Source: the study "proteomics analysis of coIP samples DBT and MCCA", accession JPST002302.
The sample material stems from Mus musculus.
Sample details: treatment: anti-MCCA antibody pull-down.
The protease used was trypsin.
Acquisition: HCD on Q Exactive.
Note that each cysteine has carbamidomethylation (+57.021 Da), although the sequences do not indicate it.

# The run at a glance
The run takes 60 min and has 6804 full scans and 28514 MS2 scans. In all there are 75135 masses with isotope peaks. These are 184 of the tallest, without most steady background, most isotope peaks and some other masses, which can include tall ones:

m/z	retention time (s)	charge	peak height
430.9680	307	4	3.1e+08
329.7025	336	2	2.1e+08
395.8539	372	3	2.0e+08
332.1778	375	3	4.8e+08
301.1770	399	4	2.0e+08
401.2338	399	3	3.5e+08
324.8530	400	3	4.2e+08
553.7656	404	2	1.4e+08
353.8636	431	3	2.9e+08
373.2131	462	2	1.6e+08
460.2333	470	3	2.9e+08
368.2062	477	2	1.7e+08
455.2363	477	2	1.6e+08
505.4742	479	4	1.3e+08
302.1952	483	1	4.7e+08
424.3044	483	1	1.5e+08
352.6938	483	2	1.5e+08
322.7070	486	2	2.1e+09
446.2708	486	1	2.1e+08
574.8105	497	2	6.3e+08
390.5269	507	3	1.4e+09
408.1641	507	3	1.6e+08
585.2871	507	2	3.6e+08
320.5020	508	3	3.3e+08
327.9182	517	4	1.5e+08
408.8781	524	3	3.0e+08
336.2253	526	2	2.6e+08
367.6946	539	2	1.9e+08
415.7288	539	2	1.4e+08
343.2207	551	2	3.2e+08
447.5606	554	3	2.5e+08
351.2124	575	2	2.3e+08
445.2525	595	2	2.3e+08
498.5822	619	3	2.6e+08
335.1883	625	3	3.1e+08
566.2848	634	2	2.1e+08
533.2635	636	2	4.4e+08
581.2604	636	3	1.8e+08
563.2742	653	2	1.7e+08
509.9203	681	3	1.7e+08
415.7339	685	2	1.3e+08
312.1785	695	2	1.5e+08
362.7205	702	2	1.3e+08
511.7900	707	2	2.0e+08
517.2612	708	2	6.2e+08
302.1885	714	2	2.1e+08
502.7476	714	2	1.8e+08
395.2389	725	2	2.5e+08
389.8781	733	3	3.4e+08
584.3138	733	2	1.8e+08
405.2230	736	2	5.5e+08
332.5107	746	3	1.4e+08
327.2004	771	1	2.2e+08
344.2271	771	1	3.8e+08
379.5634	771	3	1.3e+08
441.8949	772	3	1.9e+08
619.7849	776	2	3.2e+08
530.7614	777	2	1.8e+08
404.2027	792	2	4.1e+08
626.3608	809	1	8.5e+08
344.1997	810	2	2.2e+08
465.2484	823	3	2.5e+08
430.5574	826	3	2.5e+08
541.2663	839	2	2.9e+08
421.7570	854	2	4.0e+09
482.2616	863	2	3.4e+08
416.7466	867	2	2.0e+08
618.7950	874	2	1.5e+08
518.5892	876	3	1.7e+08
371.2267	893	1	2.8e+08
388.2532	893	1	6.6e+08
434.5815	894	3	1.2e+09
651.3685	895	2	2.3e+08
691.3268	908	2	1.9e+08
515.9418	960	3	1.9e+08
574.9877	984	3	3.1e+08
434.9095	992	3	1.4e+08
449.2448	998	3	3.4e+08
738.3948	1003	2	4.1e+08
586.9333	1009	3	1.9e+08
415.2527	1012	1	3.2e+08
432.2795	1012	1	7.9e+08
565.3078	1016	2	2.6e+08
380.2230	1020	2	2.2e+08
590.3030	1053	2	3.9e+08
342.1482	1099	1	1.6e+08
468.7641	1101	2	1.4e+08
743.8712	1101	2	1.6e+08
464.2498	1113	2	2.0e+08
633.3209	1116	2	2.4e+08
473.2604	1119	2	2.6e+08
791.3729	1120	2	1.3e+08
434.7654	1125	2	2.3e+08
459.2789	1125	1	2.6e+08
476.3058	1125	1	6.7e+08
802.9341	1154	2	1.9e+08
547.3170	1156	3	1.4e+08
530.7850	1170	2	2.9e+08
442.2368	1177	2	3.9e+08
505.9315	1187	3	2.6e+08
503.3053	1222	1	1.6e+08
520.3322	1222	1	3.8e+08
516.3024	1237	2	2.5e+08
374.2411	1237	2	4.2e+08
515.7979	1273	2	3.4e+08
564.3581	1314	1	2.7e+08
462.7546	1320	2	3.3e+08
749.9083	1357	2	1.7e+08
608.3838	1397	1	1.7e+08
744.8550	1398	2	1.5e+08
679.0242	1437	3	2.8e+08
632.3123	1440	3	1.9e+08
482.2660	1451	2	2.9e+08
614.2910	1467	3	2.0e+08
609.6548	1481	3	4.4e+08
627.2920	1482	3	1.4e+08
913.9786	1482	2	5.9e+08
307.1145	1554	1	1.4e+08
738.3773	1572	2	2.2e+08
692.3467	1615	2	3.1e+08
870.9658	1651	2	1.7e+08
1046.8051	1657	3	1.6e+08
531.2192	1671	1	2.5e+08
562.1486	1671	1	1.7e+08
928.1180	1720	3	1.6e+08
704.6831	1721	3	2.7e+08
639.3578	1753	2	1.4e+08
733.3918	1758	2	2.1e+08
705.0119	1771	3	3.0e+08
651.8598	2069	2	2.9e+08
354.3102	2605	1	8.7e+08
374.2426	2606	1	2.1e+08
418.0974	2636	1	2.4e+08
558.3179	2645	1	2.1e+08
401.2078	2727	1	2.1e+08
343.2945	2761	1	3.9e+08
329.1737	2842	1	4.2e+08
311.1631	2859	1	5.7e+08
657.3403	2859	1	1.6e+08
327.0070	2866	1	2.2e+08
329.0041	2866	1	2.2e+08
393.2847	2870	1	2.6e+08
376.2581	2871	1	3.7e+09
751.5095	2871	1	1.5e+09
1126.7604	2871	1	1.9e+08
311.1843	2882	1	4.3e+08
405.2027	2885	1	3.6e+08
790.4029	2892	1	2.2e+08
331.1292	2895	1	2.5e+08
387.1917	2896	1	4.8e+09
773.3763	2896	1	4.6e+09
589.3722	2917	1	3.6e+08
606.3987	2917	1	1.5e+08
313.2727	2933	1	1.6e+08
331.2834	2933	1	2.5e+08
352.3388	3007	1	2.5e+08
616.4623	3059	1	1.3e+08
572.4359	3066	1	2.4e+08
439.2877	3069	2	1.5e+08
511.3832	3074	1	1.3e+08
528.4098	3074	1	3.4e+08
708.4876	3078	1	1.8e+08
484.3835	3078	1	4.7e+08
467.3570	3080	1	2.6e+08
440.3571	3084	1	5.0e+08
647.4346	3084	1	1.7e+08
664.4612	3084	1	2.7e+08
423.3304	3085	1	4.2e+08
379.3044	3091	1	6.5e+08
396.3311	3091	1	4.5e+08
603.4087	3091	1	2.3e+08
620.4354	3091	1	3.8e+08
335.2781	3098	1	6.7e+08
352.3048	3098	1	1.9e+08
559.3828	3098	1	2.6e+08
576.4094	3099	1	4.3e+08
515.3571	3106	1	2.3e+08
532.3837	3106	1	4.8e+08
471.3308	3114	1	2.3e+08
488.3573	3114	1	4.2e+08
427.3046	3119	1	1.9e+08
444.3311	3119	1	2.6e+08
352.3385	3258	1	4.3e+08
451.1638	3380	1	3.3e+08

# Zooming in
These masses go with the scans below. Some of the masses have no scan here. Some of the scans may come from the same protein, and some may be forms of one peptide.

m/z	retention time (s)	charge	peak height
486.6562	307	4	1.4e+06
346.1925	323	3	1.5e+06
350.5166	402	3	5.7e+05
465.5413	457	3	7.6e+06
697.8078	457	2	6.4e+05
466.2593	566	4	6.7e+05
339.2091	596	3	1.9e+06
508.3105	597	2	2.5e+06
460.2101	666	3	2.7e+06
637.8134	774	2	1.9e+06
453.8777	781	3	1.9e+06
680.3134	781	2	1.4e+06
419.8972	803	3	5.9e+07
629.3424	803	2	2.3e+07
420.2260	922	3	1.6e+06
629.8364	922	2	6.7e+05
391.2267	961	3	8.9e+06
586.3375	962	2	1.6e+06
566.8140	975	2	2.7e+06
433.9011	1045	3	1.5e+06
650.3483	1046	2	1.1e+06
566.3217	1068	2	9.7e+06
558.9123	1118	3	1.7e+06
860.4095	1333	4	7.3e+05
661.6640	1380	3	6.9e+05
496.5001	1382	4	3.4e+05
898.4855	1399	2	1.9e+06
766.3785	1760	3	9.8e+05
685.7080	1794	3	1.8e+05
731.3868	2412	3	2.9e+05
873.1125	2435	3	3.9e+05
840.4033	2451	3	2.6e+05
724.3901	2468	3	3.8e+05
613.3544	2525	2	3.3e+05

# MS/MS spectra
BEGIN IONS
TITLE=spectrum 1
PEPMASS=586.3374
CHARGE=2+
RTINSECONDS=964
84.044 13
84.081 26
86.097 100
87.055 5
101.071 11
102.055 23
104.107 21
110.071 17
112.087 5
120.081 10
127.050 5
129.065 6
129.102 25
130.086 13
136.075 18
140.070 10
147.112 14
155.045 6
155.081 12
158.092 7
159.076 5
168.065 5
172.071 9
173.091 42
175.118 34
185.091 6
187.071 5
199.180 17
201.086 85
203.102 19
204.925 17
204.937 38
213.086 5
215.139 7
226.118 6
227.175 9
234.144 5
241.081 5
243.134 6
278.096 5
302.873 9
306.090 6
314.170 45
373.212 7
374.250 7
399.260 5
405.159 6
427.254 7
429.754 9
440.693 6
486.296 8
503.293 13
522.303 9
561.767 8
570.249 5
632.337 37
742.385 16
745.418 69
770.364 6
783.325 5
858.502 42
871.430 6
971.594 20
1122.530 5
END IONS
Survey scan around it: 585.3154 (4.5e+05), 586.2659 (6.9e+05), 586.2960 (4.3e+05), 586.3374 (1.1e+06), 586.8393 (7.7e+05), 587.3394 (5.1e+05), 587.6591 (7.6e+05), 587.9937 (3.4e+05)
Possible peptides:
  AELLLEEAKR: 0.99
Marked peaks:
84.044: immonium E-H2O
84.081: immonium K-NH3
86.097: immonium L/I
102.055: immonium E
112.087: immonium R-NH3
158.092: y1-NH3
173.091: a2
175.118: y1
199.180: internal LL-CO
201.086: b2
215.139: internal EL-CO
227.175: internal LL
243.134: internal EL
314.170: b3
373.212: y6²⁺
374.250: y3
399.260: a4
427.254: b4
429.754: y7²⁺
486.296: y8²⁺
503.293: y4
632.337: y5
745.418: y6
858.502: y7
971.594: y8

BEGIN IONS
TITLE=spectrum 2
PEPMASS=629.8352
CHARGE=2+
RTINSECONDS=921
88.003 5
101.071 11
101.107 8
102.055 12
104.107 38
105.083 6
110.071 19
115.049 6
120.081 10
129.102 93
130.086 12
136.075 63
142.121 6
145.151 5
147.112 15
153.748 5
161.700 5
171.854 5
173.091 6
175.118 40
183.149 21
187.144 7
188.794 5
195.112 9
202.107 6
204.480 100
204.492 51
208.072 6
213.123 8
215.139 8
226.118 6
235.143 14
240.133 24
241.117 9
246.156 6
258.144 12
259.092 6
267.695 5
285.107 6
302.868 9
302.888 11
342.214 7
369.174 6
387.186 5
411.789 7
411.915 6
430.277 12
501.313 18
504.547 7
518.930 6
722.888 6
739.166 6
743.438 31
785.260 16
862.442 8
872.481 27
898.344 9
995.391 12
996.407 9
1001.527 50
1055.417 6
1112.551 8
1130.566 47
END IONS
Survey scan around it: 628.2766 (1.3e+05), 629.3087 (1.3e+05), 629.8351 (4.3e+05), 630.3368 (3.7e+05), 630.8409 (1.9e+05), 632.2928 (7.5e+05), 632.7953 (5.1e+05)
Possible peptides:
  KEEELQ[+0.9840]AALAR: 0.98
Marked peaks:
101.107: a1
102.055: immonium E
175.118: y1
240.133: b2-H2O
241.117: b2-NH3
246.156: y2
258.144: b2
342.214: y3-NH3
369.174: b3-H2O
387.186: b3
430.277: y4
501.313: y5
743.438: y7
872.481: y8
1001.527: y9
1112.551: y10-H2O
1130.566: y10

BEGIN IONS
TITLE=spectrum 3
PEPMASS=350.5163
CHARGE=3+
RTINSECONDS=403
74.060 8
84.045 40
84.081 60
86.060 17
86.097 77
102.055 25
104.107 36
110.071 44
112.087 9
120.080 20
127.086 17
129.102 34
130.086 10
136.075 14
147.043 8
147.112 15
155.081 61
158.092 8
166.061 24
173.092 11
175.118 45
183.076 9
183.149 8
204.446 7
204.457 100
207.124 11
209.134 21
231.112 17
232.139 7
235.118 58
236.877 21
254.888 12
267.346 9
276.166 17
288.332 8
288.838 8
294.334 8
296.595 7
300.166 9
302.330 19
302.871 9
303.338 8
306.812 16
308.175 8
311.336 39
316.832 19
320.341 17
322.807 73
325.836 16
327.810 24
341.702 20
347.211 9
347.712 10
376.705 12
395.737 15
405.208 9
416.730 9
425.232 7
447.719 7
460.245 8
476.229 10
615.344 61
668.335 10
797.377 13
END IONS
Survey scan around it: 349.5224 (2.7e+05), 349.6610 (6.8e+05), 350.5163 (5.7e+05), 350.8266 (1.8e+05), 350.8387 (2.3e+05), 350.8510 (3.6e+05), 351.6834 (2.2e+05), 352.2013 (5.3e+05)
Possible peptides:
  EAPHPIETR: 0.99
Marked peaks:
74.060: immonium T
84.045: immonium E-H2O
86.097: immonium L/I
102.055: a1
110.071: immonium H
112.087: immonium R-NH3
158.092: y1-NH3
173.092: a2
175.118: y1
183.076: b2-H2O
276.166: y2
308.175: y5²⁺
376.705: y6²⁺
405.208: y3
425.232: y7²⁺
615.344: y5

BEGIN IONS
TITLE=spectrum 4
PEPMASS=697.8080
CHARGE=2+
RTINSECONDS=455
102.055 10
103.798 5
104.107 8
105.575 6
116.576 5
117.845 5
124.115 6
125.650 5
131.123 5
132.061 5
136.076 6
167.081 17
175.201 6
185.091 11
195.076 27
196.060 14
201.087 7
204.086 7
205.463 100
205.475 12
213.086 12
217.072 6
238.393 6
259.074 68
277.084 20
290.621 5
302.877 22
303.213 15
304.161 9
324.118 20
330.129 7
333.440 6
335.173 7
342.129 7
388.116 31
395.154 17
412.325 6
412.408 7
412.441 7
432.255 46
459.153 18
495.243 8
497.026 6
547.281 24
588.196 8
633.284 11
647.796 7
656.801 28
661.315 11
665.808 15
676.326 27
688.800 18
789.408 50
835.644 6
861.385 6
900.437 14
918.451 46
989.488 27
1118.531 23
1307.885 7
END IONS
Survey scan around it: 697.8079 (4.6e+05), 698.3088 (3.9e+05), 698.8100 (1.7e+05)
Possible peptides:
  EM[+15.9949]EAELEDERK: 0.99
Marked peaks:
102.055: a1
201.087: internal EA
213.086: b2-CH4SO
259.074: b2-H2O
277.084: b2
303.213: y2
330.129: internal EAE
342.129: b3-CH4SO
388.116: b3-H2O
432.255: y3
459.153: b4-H2O
495.243: y8²⁺
547.281: y4
588.196: b5-H2O
633.284: y10²⁺
665.808: precursor-CH4SO²⁺
676.326: y5
688.800: precursor-H2O²⁺
789.408: y6
900.437: y7-H2O
918.451: y7
989.488: y8
1118.531: y9

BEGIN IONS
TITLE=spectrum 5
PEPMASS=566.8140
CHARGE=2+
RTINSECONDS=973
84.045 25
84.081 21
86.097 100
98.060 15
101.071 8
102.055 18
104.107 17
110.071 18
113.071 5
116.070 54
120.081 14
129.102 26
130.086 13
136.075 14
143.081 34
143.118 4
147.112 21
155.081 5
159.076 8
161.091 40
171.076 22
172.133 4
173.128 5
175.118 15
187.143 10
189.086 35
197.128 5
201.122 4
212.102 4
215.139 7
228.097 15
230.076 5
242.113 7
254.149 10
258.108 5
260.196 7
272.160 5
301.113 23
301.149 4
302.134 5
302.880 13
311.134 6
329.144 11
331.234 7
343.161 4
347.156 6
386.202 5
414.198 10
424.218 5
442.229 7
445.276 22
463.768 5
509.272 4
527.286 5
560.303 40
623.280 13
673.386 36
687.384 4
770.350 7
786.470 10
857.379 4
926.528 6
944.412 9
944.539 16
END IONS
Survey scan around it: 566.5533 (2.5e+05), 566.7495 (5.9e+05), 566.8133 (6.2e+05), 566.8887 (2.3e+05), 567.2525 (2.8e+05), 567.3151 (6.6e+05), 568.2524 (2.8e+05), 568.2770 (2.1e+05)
Possible peptides:
  STGTLLN[+0.9840]NAIK: 0.95
Marked peaks:
84.081: immonium K-NH3
86.097: immonium L/I
129.102: y1-H2O
130.086: y1-NH3
147.112: y1
159.076: internal TG
161.091: a2
171.076: b2-H2O
187.143: internal TL-CO
189.086: b2
197.128: internal TL-H2O
215.139: internal TL
228.097: b3-H2O
230.076: internal N[+0.9840]N
254.149: internal GTL-H2O
260.196: y2
272.160: internal GTL
301.113: internal N[+0.9840]NA
329.144: b4-H2O
331.234: y3
343.161: internal LN[+0.9840]N
347.156: b4
414.198: internal LN[+0.9840]NA
442.229: b5-H2O
445.276: y4
463.768: y9-H2O²⁺
560.303: y5
673.386: y6
786.470: y7
926.528: y9-H2O
944.539: y9

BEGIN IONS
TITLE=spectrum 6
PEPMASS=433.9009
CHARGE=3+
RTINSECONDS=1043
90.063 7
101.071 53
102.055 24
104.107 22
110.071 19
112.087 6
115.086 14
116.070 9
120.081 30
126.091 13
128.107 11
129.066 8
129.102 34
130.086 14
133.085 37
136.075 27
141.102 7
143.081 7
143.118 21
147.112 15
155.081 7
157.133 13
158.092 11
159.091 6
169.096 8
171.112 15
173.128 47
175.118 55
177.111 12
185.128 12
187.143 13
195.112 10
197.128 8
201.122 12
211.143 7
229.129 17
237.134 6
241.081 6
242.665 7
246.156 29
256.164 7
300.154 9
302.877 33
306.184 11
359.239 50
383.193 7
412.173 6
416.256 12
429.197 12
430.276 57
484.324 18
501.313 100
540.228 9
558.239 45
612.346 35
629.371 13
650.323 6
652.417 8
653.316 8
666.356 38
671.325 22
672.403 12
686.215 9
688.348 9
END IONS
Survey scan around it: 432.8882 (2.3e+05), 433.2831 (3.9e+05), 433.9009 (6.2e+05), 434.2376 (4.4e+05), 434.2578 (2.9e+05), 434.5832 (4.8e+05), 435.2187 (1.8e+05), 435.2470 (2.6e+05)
Against scan 2, the neutral mass is about 41.03 Da heavier. Shared peaks include scan 2's y1, y2, y4 and y5.
Possible peptides:
  [+42.0106]-KEEELQAALAR: 0.85
Marked peaks:
101.071: immonium Q
102.055: immonium E
112.087: immonium R-NH3
115.086: internal AA-CO
143.081: internal AA
143.118: a1
157.133: internal AL-CO
158.092: y1-NH3
171.112: b1
175.118: y1
185.128: internal AL
229.129: y2-NH3
246.156: y2
256.164: internal AAL
300.154: b2
359.239: y3
412.173: b3-NH3
429.197: b3
430.276: y4
501.313: y5
540.228: b4-H2O
558.239: b4
612.346: y6-NH3
629.371: y6
653.316: b5-H2O
671.325: b5

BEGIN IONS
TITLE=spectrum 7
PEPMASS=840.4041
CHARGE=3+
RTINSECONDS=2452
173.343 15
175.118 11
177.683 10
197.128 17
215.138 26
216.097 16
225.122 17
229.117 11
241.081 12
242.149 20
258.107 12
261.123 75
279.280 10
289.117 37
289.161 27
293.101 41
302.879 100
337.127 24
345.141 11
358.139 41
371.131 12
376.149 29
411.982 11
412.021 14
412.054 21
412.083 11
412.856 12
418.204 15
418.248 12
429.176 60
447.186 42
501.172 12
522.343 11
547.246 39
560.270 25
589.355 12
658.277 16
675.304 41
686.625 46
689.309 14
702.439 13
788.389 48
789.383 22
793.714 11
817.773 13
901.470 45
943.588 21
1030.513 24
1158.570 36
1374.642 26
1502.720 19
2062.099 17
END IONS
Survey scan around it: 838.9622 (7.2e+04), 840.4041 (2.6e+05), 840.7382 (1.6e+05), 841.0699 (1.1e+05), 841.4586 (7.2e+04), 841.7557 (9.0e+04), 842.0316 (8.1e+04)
Possible peptides:
  [+26.0157]-DFSALESQLQDTQELLQEENR: 0.90
Marked peaks:
175.118: y1
216.097: internal SQ
242.149: internal QL
258.107: internal QE
261.123: a2
289.117: b2
289.161: y2
345.141: internal ESQ
358.139: b3-H2O
376.149: b3
418.204: y3
429.176: b4-H2O
447.186: b4
547.246: y4
560.270: b5
658.277: y5-NH3
675.304: y5
689.309: b6
788.389: y6
901.470: y7
1030.513: y8
1158.570: y9
1374.642: y11

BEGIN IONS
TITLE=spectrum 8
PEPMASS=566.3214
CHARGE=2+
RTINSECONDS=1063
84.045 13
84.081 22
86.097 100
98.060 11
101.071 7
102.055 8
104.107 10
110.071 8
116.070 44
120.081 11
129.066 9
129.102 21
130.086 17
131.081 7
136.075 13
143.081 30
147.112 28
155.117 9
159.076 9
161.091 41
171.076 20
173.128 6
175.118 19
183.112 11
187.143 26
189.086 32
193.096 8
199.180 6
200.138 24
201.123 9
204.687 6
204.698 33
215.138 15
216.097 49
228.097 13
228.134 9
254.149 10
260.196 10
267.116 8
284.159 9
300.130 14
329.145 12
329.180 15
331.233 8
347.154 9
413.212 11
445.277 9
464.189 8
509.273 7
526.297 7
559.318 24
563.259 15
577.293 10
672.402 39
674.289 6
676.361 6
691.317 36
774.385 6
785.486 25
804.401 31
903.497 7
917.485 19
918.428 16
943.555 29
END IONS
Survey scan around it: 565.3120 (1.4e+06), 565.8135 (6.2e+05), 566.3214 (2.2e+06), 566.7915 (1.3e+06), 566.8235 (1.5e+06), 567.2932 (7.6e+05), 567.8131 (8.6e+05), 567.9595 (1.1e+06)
Compared with scan 5, the neutral mass is about 0.99 Da lighter. Shared peaks include that scan's b2, b4, y1, y2, y3 and y4. Shifted by that mass: scan 5's y5 to 559.318, y6 to 672.402, y7 to 785.486, y9 to 943.555.
Possible peptides:
  STGTLLNNAIK: 0.99
Marked peaks:
84.081: immonium K-NH3
86.097: immonium L/I
129.102: y1-H2O
130.086: y1-NH3
147.112: y1
161.091: a2
171.076: b2-H2O
189.086: b2
228.097: b3-H2O
260.196: y2
300.130: internal NNA
329.145: b4-H2O
331.233: y3
347.154: b4
413.212: internal LNNA
445.277: y4
559.318: y5
672.402: y6
785.486: y7
943.555: y9
Likely also present: TNLLQVCER/2 at m/z 566.79, with y1 175.118, b2 216.097, b3 329.180, y3 464.189, y4 563.259, y5 691.317, y6 804.401, y7 917.485

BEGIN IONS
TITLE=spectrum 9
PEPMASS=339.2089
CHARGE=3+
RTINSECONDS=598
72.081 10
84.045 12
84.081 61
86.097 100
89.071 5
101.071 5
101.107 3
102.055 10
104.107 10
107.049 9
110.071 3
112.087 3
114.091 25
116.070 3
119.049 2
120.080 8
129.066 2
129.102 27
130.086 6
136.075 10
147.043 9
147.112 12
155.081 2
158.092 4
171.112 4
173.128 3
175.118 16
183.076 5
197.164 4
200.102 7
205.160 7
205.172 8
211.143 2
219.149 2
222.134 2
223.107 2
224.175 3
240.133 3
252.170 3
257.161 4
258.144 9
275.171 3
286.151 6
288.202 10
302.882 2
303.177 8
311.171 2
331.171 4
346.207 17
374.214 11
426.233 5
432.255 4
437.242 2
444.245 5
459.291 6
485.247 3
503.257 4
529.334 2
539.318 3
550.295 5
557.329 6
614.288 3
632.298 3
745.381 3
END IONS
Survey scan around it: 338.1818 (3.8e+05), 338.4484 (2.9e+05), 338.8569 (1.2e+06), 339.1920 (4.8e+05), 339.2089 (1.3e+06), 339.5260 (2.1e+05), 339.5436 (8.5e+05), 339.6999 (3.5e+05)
Possible peptides:
  KVESLIAQK: 0.99
Marked peaks:
72.081: immonium V
84.045: immonium E-H2O
84.081: immonium K-NH3
86.097: immonium L/I
101.071: immonium Q
101.107: a1
102.055: immonium E
129.102: y1-H2O
130.086: y1-NH3
147.112: y1
211.143: b2-NH3
257.161: y2-H2O
258.144: y2-NH3
275.171: y2
346.207: y3
426.233: b4-H2O
444.245: b4
459.291: y4
529.334: a5
539.318: b5-H2O
557.329: b5

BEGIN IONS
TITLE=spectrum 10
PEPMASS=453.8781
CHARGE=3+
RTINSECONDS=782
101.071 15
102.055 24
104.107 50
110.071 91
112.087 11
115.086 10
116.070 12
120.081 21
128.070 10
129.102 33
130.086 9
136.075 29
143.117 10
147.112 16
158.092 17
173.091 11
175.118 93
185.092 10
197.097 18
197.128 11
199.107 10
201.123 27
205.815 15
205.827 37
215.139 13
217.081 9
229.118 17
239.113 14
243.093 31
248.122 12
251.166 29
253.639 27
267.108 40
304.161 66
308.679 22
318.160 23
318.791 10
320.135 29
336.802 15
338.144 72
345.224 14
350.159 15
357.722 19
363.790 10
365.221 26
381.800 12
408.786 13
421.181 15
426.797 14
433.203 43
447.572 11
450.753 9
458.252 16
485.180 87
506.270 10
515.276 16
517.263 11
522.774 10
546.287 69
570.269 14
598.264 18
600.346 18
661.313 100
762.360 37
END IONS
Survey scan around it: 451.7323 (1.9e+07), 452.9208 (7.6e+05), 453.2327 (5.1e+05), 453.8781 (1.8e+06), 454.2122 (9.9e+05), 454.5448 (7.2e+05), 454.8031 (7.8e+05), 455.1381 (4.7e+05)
Possible peptides:
  HEAM[+15.9949]ITDLEER: 0.99
Marked peaks:
102.055: immonium E
110.071: immonium H
112.087: immonium R-NH3
158.092: y1-NH3
175.118: y1
197.128: internal IT-H2O
201.123: internal DL-CO
215.139: internal IT
217.081: internal TD
229.118: internal DL
239.113: a2
243.093: b4²⁺
267.108: b2
304.161: y2
320.135: b3-H2O
338.144: b3
350.159: b6²⁺
421.181: b4-CH4SO
433.203: y3
485.180: b4
546.287: y4
570.269: a5
598.264: b5
661.313: y5
762.360: y6

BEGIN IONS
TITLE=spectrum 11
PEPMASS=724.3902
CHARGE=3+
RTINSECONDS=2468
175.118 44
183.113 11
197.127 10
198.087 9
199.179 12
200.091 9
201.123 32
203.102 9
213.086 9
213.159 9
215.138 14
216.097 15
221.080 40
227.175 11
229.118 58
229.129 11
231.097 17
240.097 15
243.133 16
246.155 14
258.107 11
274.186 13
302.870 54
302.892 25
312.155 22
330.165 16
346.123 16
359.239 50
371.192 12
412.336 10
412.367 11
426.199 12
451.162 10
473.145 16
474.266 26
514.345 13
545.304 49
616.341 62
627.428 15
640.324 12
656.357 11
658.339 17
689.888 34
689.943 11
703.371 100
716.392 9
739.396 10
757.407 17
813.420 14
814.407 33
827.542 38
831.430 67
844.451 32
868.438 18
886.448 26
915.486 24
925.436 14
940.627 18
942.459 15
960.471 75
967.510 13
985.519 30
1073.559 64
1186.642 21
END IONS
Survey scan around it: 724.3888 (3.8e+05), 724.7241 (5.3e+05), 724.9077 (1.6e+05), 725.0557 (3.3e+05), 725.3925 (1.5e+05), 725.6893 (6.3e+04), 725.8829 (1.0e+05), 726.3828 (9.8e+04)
Possible peptides:
  VETLSQVEVILQ[+0.9840]QSAADIAR: 0.99
Marked peaks:
175.118: y1
197.127: internal TL-H2O
198.087: internal SQ-H2O
199.179: internal IL-CO
201.123: a2
203.102: internal ET-CO
213.086: internal ET-H2O
213.159: internal VI
215.138: internal TL
216.097: internal SQ
227.175: internal IL
229.118: b2
229.129: y2-NH3
231.097: internal ET
243.133: internal LQ[+0.9840]
246.155: y2
258.107: internal Q[+0.9840]Q
312.155: b3-H2O
330.165: b3
359.239: y3
371.192: internal LQ[+0.9840]Q
474.266: y4
545.304: y5
616.341: y6
640.324: b6-H2O
658.339: b6
703.371: y7
739.396: b7-H2O
757.407: b7
813.420: y8-H2O
814.407: y8-NH3
831.430: y8
868.438: b8-H2O
886.448: b8
942.459: y9-H2O
960.471: y9
967.510: b9-H2O
985.519: b9
1073.559: y10
1186.642: y11

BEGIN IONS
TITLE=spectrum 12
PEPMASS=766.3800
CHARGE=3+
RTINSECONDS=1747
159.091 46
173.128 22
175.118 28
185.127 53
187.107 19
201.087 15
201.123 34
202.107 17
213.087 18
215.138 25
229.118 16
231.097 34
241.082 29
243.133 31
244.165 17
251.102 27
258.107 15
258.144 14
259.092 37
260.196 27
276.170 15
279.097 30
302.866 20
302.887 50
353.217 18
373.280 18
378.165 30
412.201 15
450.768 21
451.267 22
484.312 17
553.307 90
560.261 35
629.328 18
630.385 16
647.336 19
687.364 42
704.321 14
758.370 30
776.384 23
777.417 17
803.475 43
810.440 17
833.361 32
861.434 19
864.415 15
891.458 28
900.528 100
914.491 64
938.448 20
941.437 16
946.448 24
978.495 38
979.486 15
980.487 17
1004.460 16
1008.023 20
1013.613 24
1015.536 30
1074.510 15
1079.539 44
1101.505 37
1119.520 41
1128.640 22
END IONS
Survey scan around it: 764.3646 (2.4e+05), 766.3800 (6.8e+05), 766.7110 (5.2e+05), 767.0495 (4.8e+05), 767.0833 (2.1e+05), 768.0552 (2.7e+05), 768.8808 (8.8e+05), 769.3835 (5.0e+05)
Possible peptides: unassigned

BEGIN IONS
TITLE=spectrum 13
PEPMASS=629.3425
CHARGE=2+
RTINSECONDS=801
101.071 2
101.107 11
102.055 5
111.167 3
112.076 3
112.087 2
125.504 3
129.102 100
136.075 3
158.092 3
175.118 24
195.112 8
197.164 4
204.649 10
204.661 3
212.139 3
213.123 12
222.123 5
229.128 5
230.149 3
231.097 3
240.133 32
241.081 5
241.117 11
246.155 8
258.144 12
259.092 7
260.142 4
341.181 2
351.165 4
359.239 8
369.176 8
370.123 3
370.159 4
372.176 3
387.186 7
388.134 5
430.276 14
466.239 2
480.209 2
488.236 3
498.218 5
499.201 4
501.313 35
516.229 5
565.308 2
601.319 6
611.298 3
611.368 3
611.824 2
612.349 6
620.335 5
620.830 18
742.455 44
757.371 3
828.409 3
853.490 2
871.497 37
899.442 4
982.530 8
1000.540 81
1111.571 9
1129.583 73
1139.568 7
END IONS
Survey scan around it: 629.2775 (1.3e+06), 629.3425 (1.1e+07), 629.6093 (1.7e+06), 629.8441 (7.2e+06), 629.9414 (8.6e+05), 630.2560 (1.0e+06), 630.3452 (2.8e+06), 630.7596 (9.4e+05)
Against scan 2, the neutral mass is about 0.99 Da lighter. Shared peaks include scan 2's b2, b3, y1, y2, y4 and y5. Moved by the same mass: that scan's y7 to 742.455, y8 to 871.497, y9 to 1000.540, y10 to 1129.583.
Possible peptides:
  KEEELQAALAR: 0.99
Marked peaks:
101.071: immonium Q
101.107: a1
102.055: immonium E
112.087: immonium R-NH3
158.092: y1-NH3
175.118: y1
229.128: y2-NH3
230.149: a2
231.097: internal EE-CO
240.133: b2-H2O
241.081: internal EE-H2O
241.117: b2-NH3
246.155: y2
258.144: b2
259.092: internal EE
359.239: y3
369.176: b3-H2O
370.123: internal EEE-H2O
370.159: b3-NH3
372.176: internal EEL
387.186: b3
388.134: internal EEE
430.276: y4
488.236: a4
498.218: b4-H2O
499.201: b4-NH3
501.313: y5
516.229: b4
611.298: b5-H2O
612.349: y6-NH3
620.335: precursor-H2O²⁺
620.830: precursor-NH3²⁺
742.455: y7
757.371: b6
828.409: b7
853.490: y8-H2O
871.497: y8
899.442: b8
982.530: y9-H2O
1000.540: y9
1111.571: y10-H2O
1129.583: y10

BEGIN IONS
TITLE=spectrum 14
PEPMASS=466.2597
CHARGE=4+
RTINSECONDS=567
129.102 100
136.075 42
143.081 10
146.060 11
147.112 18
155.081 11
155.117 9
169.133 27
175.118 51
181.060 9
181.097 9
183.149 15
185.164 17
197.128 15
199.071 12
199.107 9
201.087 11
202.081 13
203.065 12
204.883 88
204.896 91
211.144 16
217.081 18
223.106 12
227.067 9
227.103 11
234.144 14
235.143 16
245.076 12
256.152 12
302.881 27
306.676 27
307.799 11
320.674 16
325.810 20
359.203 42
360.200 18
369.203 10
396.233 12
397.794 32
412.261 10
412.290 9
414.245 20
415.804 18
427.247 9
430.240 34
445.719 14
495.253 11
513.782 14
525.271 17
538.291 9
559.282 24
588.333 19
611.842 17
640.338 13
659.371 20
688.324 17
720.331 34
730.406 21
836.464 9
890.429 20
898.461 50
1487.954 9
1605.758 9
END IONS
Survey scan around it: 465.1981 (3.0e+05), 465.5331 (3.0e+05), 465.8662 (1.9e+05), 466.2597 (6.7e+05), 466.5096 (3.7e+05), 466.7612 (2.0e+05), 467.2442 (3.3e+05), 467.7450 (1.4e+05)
Possible peptides:
  RKEPEPVKPLEEAPSR: 0.99
Marked peaks:
175.118: y1
256.152: b4²⁺
320.674: b5²⁺
359.203: y3
369.203: b6²⁺
396.233: b3-H2O
414.245: b3
430.240: y4
513.782: y9²⁺
559.282: y5
611.842: y11²⁺
640.338: b5
688.324: y6
836.464: b7
898.461: y8

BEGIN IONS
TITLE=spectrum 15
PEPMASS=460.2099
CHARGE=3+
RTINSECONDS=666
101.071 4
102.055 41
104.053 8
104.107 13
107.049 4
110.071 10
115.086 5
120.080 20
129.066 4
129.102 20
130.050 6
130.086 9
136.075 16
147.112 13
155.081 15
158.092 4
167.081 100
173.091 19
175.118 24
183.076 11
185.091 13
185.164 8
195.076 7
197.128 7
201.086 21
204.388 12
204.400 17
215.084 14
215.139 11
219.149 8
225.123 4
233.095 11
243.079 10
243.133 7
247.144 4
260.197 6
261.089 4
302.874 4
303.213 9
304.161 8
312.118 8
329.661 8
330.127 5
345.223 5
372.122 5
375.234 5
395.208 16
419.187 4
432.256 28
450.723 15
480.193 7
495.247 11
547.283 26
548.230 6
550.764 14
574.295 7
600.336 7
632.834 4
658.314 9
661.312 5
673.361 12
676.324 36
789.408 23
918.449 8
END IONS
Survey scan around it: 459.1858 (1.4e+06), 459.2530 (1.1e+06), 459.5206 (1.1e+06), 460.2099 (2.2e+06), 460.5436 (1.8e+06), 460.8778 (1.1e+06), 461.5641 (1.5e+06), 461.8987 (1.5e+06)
Against scan 4, this peptide measures about 15.99 Da lighter. The peaks in common include that scan's y2, y3, y4, y5, y6, y7 and y8²⁺. Shifted by that mass: scan 4's b2 to 261.089.
Possible peptides:
  EMEAELEDERK: 0.99
Marked peaks:
102.055: a1
104.053: immonium M
129.102: y1-H2O
130.086: y1-NH3
147.112: y1
233.095: a2
243.079: b2-H2O
261.089: b2
303.213: y2
312.118: internal EAE-H2O
329.661: y5-H2O²⁺
330.127: internal EAE
372.122: b3-H2O
395.208: y6²⁺
432.256: y3
450.723: y7-H2O²⁺
495.247: y8²⁺
547.283: y4
550.764: y9-H2O²⁺
658.314: y5-H2O
676.324: y5
789.408: y6
918.449: y7

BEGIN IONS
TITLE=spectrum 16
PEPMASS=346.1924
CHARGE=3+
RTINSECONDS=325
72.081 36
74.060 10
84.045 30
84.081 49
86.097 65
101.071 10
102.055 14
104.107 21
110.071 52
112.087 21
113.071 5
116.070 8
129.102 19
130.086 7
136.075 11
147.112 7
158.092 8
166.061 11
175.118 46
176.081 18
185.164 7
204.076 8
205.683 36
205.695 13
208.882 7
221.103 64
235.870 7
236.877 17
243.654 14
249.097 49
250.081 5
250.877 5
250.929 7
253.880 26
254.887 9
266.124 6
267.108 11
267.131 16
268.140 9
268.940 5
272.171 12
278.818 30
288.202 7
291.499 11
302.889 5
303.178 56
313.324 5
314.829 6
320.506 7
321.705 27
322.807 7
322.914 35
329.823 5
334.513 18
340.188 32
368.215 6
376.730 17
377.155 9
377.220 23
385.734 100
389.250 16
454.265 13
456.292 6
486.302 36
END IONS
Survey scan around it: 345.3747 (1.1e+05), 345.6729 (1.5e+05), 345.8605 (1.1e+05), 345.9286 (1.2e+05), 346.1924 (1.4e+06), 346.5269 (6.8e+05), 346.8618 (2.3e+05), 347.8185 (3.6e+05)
Possible peptides:
  EHQRPTLR: 0.99
Marked peaks:
74.060: immonium T
84.045: immonium E-H2O
86.097: immonium L/I
101.071: immonium Q
102.055: a1
110.071: immonium H
112.087: immonium R-NH3
158.092: y1-NH3
175.118: y1
243.654: y4²⁺
249.097: b2-H2O
266.124: internal HQ
267.108: b2
267.131: b4-H2O²⁺
288.202: y2
303.178: y7³⁺
321.705: y5²⁺
340.188: precursor-H2O³⁺
376.730: y6-H2O²⁺
377.155: b3-H2O
377.220: y6-NH3²⁺
385.734: y6²⁺
389.250: y3
454.265: y7²⁺
486.302: y4

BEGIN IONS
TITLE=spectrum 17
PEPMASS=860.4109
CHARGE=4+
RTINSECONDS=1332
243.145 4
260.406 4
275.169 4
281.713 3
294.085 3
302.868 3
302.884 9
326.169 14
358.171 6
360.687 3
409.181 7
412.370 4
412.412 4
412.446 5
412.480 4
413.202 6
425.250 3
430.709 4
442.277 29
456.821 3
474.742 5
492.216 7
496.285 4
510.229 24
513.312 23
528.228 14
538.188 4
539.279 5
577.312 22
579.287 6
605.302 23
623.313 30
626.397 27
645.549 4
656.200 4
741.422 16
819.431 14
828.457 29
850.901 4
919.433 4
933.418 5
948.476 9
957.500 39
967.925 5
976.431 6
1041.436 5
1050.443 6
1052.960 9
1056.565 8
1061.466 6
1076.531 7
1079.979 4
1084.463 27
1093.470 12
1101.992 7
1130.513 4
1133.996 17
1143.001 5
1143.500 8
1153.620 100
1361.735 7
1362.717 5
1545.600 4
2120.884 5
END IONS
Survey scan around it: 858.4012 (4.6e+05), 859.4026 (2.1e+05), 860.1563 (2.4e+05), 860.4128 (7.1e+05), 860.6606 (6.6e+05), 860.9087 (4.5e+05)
Possible peptides: no reliable match

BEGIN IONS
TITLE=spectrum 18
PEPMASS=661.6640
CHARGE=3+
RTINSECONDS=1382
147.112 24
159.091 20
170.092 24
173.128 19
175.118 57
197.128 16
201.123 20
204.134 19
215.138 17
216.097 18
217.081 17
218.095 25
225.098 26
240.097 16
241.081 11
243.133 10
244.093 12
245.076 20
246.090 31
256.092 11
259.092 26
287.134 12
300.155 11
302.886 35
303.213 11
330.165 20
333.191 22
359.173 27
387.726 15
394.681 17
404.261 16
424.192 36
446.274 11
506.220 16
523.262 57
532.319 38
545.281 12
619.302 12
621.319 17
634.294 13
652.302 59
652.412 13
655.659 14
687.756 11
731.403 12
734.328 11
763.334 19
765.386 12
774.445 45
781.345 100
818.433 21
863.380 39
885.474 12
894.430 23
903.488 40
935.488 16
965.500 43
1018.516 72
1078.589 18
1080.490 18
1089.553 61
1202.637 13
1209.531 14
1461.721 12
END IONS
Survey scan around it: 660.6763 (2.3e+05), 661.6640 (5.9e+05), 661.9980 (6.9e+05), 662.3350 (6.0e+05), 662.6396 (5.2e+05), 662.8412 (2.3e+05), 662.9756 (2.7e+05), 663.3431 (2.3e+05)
Possible peptides:
  HSQAVEELADQ[+0.9840]LEQTKR: 0.99
Marked peaks:
175.118: y1
215.138: internal EL-CO
216.097: internal SQ
217.081: internal DQ[+0.9840]-CO
225.098: b2
241.081: internal EE-H2O
243.133: internal EL
245.076: internal DQ[+0.9840]
259.092: internal EE
287.134: internal SQA
300.155: internal AVE
303.213: y2
387.726: y6²⁺
404.261: y3
424.192: b4
523.262: b5
532.319: y4
545.281: y9²⁺
634.294: b6-H2O
652.302: b6
655.659: precursor-H2O³⁺
763.334: b7-H2O
774.445: y6
781.345: b7
885.474: y7-H2O
894.430: b8
903.488: y7
1018.516: y8
1080.490: b10
1089.553: y9
1202.637: y10
1209.531: b11

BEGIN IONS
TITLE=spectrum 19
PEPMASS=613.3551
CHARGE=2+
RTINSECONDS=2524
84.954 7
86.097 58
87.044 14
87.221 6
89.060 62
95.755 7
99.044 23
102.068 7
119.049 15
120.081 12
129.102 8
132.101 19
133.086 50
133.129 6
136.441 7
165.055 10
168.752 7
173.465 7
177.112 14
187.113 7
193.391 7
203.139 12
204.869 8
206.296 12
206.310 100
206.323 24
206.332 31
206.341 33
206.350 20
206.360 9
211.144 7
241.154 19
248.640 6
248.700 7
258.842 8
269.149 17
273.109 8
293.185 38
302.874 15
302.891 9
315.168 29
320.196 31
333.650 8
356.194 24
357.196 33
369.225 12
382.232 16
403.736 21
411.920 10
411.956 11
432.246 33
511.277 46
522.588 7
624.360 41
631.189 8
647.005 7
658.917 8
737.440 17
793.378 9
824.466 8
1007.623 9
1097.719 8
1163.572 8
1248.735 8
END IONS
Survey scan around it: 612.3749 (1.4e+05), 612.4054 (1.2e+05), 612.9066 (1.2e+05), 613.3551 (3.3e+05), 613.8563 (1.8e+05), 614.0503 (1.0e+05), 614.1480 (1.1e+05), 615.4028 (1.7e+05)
Possible peptides:
  [+26.0157]-ELIEIISGAAAL: 0.90
Marked peaks:
86.097: immonium L/I
132.101: y1
203.139: y2
241.154: a2
269.149: b2
382.232: b3
511.277: b4
624.360: b5
737.440: b6
824.466: b7

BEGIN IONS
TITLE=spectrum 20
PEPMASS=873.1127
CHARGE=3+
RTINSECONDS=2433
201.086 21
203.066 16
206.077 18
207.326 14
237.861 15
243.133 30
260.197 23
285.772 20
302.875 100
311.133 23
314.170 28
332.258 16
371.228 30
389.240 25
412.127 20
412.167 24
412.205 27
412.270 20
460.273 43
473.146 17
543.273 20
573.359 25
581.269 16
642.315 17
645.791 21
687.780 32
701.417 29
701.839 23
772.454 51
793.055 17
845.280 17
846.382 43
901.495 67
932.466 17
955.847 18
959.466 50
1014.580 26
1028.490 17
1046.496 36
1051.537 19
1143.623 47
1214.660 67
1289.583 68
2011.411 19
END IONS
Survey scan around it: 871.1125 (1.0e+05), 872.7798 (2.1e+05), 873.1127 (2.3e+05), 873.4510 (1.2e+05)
Possible peptides:
  KLEGDSTDLSDQIAELQ[+0.9840]AQIAELK at M+1: 0.90
Marked peaks:
201.086: internal AE
203.066: internal DS
243.133: internal LE
260.197: y2
314.170: internal IAE
371.228: b3
389.240: y3
460.273: y4
543.273: b5
573.359: y5
581.269: b11²⁺
701.417: y6
701.839: b13²⁺
772.454: y7
846.382: b8
901.495: y8
959.466: b9
1014.580: y9
1028.490: b10-H2O
1046.496: b10
1143.623: y10
1214.660: y11
1289.583: b12

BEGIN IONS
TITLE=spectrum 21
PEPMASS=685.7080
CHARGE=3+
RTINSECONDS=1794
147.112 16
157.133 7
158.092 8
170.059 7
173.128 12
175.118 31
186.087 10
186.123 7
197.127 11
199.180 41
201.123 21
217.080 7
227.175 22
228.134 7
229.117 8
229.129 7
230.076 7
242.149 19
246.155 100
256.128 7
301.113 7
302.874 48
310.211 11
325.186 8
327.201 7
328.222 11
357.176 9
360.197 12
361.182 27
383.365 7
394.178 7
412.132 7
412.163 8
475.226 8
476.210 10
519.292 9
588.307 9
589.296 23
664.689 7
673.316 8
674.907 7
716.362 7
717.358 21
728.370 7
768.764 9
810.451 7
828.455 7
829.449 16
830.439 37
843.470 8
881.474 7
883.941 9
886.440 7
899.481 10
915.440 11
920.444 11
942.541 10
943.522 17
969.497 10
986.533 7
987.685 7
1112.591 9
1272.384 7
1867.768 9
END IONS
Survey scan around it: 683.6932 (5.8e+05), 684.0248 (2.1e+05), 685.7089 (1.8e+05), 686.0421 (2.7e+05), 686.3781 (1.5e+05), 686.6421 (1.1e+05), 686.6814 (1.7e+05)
Possible peptides:
  ILTATVDNANVLLQIDN[+0.9840]AR: 0.98
Marked peaks:
158.092: y1-NH3
173.128: internal TV-CO
175.118: y1
186.087: internal NA
199.180: a2
201.123: internal TV
227.175: b2
229.117: internal ID
229.129: y2-NH3
230.076: internal DN
242.149: internal LQ
246.155: y2
301.113: internal DNA
310.211: b3-H2O
327.201: internal NVL
328.222: b3
357.176: internal QID
361.182: y3
476.210: y4
589.296: y5
717.358: y6
830.439: y7
881.474: b9-H2O
899.481: b9
943.522: y8
1112.591: b11

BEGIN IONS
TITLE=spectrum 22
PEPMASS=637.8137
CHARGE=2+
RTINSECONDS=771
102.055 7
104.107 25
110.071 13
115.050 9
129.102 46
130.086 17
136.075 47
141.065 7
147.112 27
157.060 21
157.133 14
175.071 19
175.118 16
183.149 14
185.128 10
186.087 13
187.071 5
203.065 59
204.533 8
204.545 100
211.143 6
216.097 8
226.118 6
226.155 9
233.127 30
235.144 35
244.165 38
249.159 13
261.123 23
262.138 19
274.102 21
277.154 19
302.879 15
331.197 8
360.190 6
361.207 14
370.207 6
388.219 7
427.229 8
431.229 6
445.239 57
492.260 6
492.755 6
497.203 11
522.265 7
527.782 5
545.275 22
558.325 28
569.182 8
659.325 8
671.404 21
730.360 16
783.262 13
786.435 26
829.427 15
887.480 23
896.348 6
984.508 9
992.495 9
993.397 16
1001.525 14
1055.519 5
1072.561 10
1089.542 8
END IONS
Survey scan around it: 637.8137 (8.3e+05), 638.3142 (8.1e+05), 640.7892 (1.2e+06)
Possible peptides:
  SDANTDLIGGSPK: 0.99
Marked peaks:
129.102: y1-H2O
130.086: y1-NH3
147.112: y1
175.071: a2
203.065: b2
226.155: y2-H2O
244.165: y2
274.102: b3
331.197: y3
370.207: y4-H2O
388.219: y4
427.229: y5-H2O
445.239: y5
492.260: y10-H2O²⁺
492.755: y10-NH3²⁺
527.782: y11-H2O²⁺
558.325: y6
671.404: y7
786.435: y8
887.480: y9
1001.525: y10
1072.561: y11

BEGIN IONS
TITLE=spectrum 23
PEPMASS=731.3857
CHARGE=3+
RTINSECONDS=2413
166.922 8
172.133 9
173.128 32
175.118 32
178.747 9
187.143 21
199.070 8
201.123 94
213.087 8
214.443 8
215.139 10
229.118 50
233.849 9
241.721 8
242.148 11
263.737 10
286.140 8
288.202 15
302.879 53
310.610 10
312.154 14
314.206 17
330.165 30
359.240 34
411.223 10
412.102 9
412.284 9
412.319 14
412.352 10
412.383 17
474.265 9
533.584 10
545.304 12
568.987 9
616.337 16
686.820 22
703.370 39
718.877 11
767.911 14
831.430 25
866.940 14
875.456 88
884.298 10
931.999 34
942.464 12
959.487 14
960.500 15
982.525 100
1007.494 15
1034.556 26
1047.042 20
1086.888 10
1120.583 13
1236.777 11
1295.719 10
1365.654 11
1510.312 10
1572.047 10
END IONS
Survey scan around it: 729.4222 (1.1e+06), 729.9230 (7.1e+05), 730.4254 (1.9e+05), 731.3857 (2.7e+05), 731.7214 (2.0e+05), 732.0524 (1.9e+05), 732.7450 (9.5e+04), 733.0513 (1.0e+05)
Compared with scan 11, the neutral mass is about 20.99 Da heavier. The peaks in common include scan 11's b3, y1, y3, y4, y5, y6, y7 and y8.
Possible peptides:
  VETLSQVEVILQQSAADIAR plus a sodium ion in place of a proton (+21.982 Da), site not determined: 0.90
Marked peaks:
175.118: y1
187.143: internal TL-CO
201.123: a2
215.139: internal TL
229.118: b2
242.148: internal LQ
312.154: b3-H2O
330.165: b3
359.240: y3
474.265: y4
545.304: y5
616.337: y6
703.370: y7
767.911: y14²⁺
831.430: y8
866.940: y16-NH3²⁺
875.456: y16²⁺
931.999: y17²⁺
942.464: y9-NH3
959.487: y9
982.525: y18²⁺
1007.494: b9
1047.042: y19²⁺
1120.583: b10

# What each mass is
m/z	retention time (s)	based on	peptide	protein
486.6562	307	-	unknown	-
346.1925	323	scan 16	EHQRPTLR	Casq2
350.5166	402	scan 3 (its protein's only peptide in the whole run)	EAPHPIETR	Prob1 (rests on one peptide)
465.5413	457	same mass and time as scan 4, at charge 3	EM[+15.9949]EAELEDERK	Myh9
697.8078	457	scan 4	EM[+15.9949]EAELEDERK	Myh9
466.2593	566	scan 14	RKEPEPVKPLEEAPSR	Ppp1r3a
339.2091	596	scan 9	KVESLIAQK	Lamb1
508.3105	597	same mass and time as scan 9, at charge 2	KVESLIAQK	Lamb1
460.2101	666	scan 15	EMEAELEDERK	Myh9
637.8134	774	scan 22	SDANTDLIGGSPK	Slc16a1
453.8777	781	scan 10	HEAM[+15.9949]ITDLEER	Myh9
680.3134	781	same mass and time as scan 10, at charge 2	HEAM[+15.9949]ITDLEER	Myh9
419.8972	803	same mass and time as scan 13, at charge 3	KEEELQAALAR	Myh9 (or a close relative)
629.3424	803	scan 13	KEEELQAALAR	Myh9 (or a close relative)
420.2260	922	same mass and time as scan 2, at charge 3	KEEELQ[+0.9840]AALAR	Myh9 (or a close relative)
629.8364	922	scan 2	KEEELQ[+0.9840]AALAR	Myh9 (or a close relative)
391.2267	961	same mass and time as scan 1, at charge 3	AELLLEEAKR	Lamb1
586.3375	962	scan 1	AELLLEEAKR	Lamb1
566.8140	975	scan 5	STGTLLN[+0.9840]NAIK	A2M of Bos taurus, a contaminant
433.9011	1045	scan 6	[+42.0106]-KEEELQAALAR	Myh9 (or a close relative)
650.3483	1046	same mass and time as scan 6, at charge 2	[+42.0106]-KEEELQAALAR	Myh9 (or a close relative)
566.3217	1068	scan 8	STGTLLNNAIK	A2M of Bos taurus, a contaminant
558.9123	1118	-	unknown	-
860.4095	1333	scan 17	unknown	-
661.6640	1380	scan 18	HSQAVEELADQ[+0.9840]LEQTKR	Myh9
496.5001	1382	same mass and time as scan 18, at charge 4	HSQAVEELADQ[+0.9840]LEQTKR	Myh9
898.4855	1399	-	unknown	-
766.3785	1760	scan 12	unknown	-
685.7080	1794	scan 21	ILTATVDNANVLLQIDN[+0.9840]AR	KRT14 of Homo sapiens (or a close relative), a contaminant
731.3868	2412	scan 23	VETLSQVEVILQQSAADIAR with a sodium ion in place of a proton (+21.982 Da) (unlocalised)	Lamb1
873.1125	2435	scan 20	KLEGDSTDLSDQIAELQ[+0.9840]AQIAELK at M+1	Myh9
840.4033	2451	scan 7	[+26.0157]-DFSALESQLQDTQELLQEENR	Myh9
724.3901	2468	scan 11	VETLSQVEVILQ[+0.9840]QSAADIAR	Lamb1
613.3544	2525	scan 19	[+26.0157]-ELIEIISGAAAL	Atp5f1c

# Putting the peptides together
- Scans 1, 9, 11 and 23: 3 peptides of Laminin subunit beta-1 (Lamb1, P02469). These scans cover residues 1551-1580 and 1700-1708 of its 1786 residues.
- Scans 2, 4, 6, 7, 10, 13, 15, 18 and 20: 6 peptides of Myosin-9 (Myh9, Q8VDD5). These scans cover residues 1025-1035, 1052-1075, 1081-1091, 1194-1210, 1302-1322 and 1593-1603 of its 1960 residues. 1 of the peptides could also come from a close relative.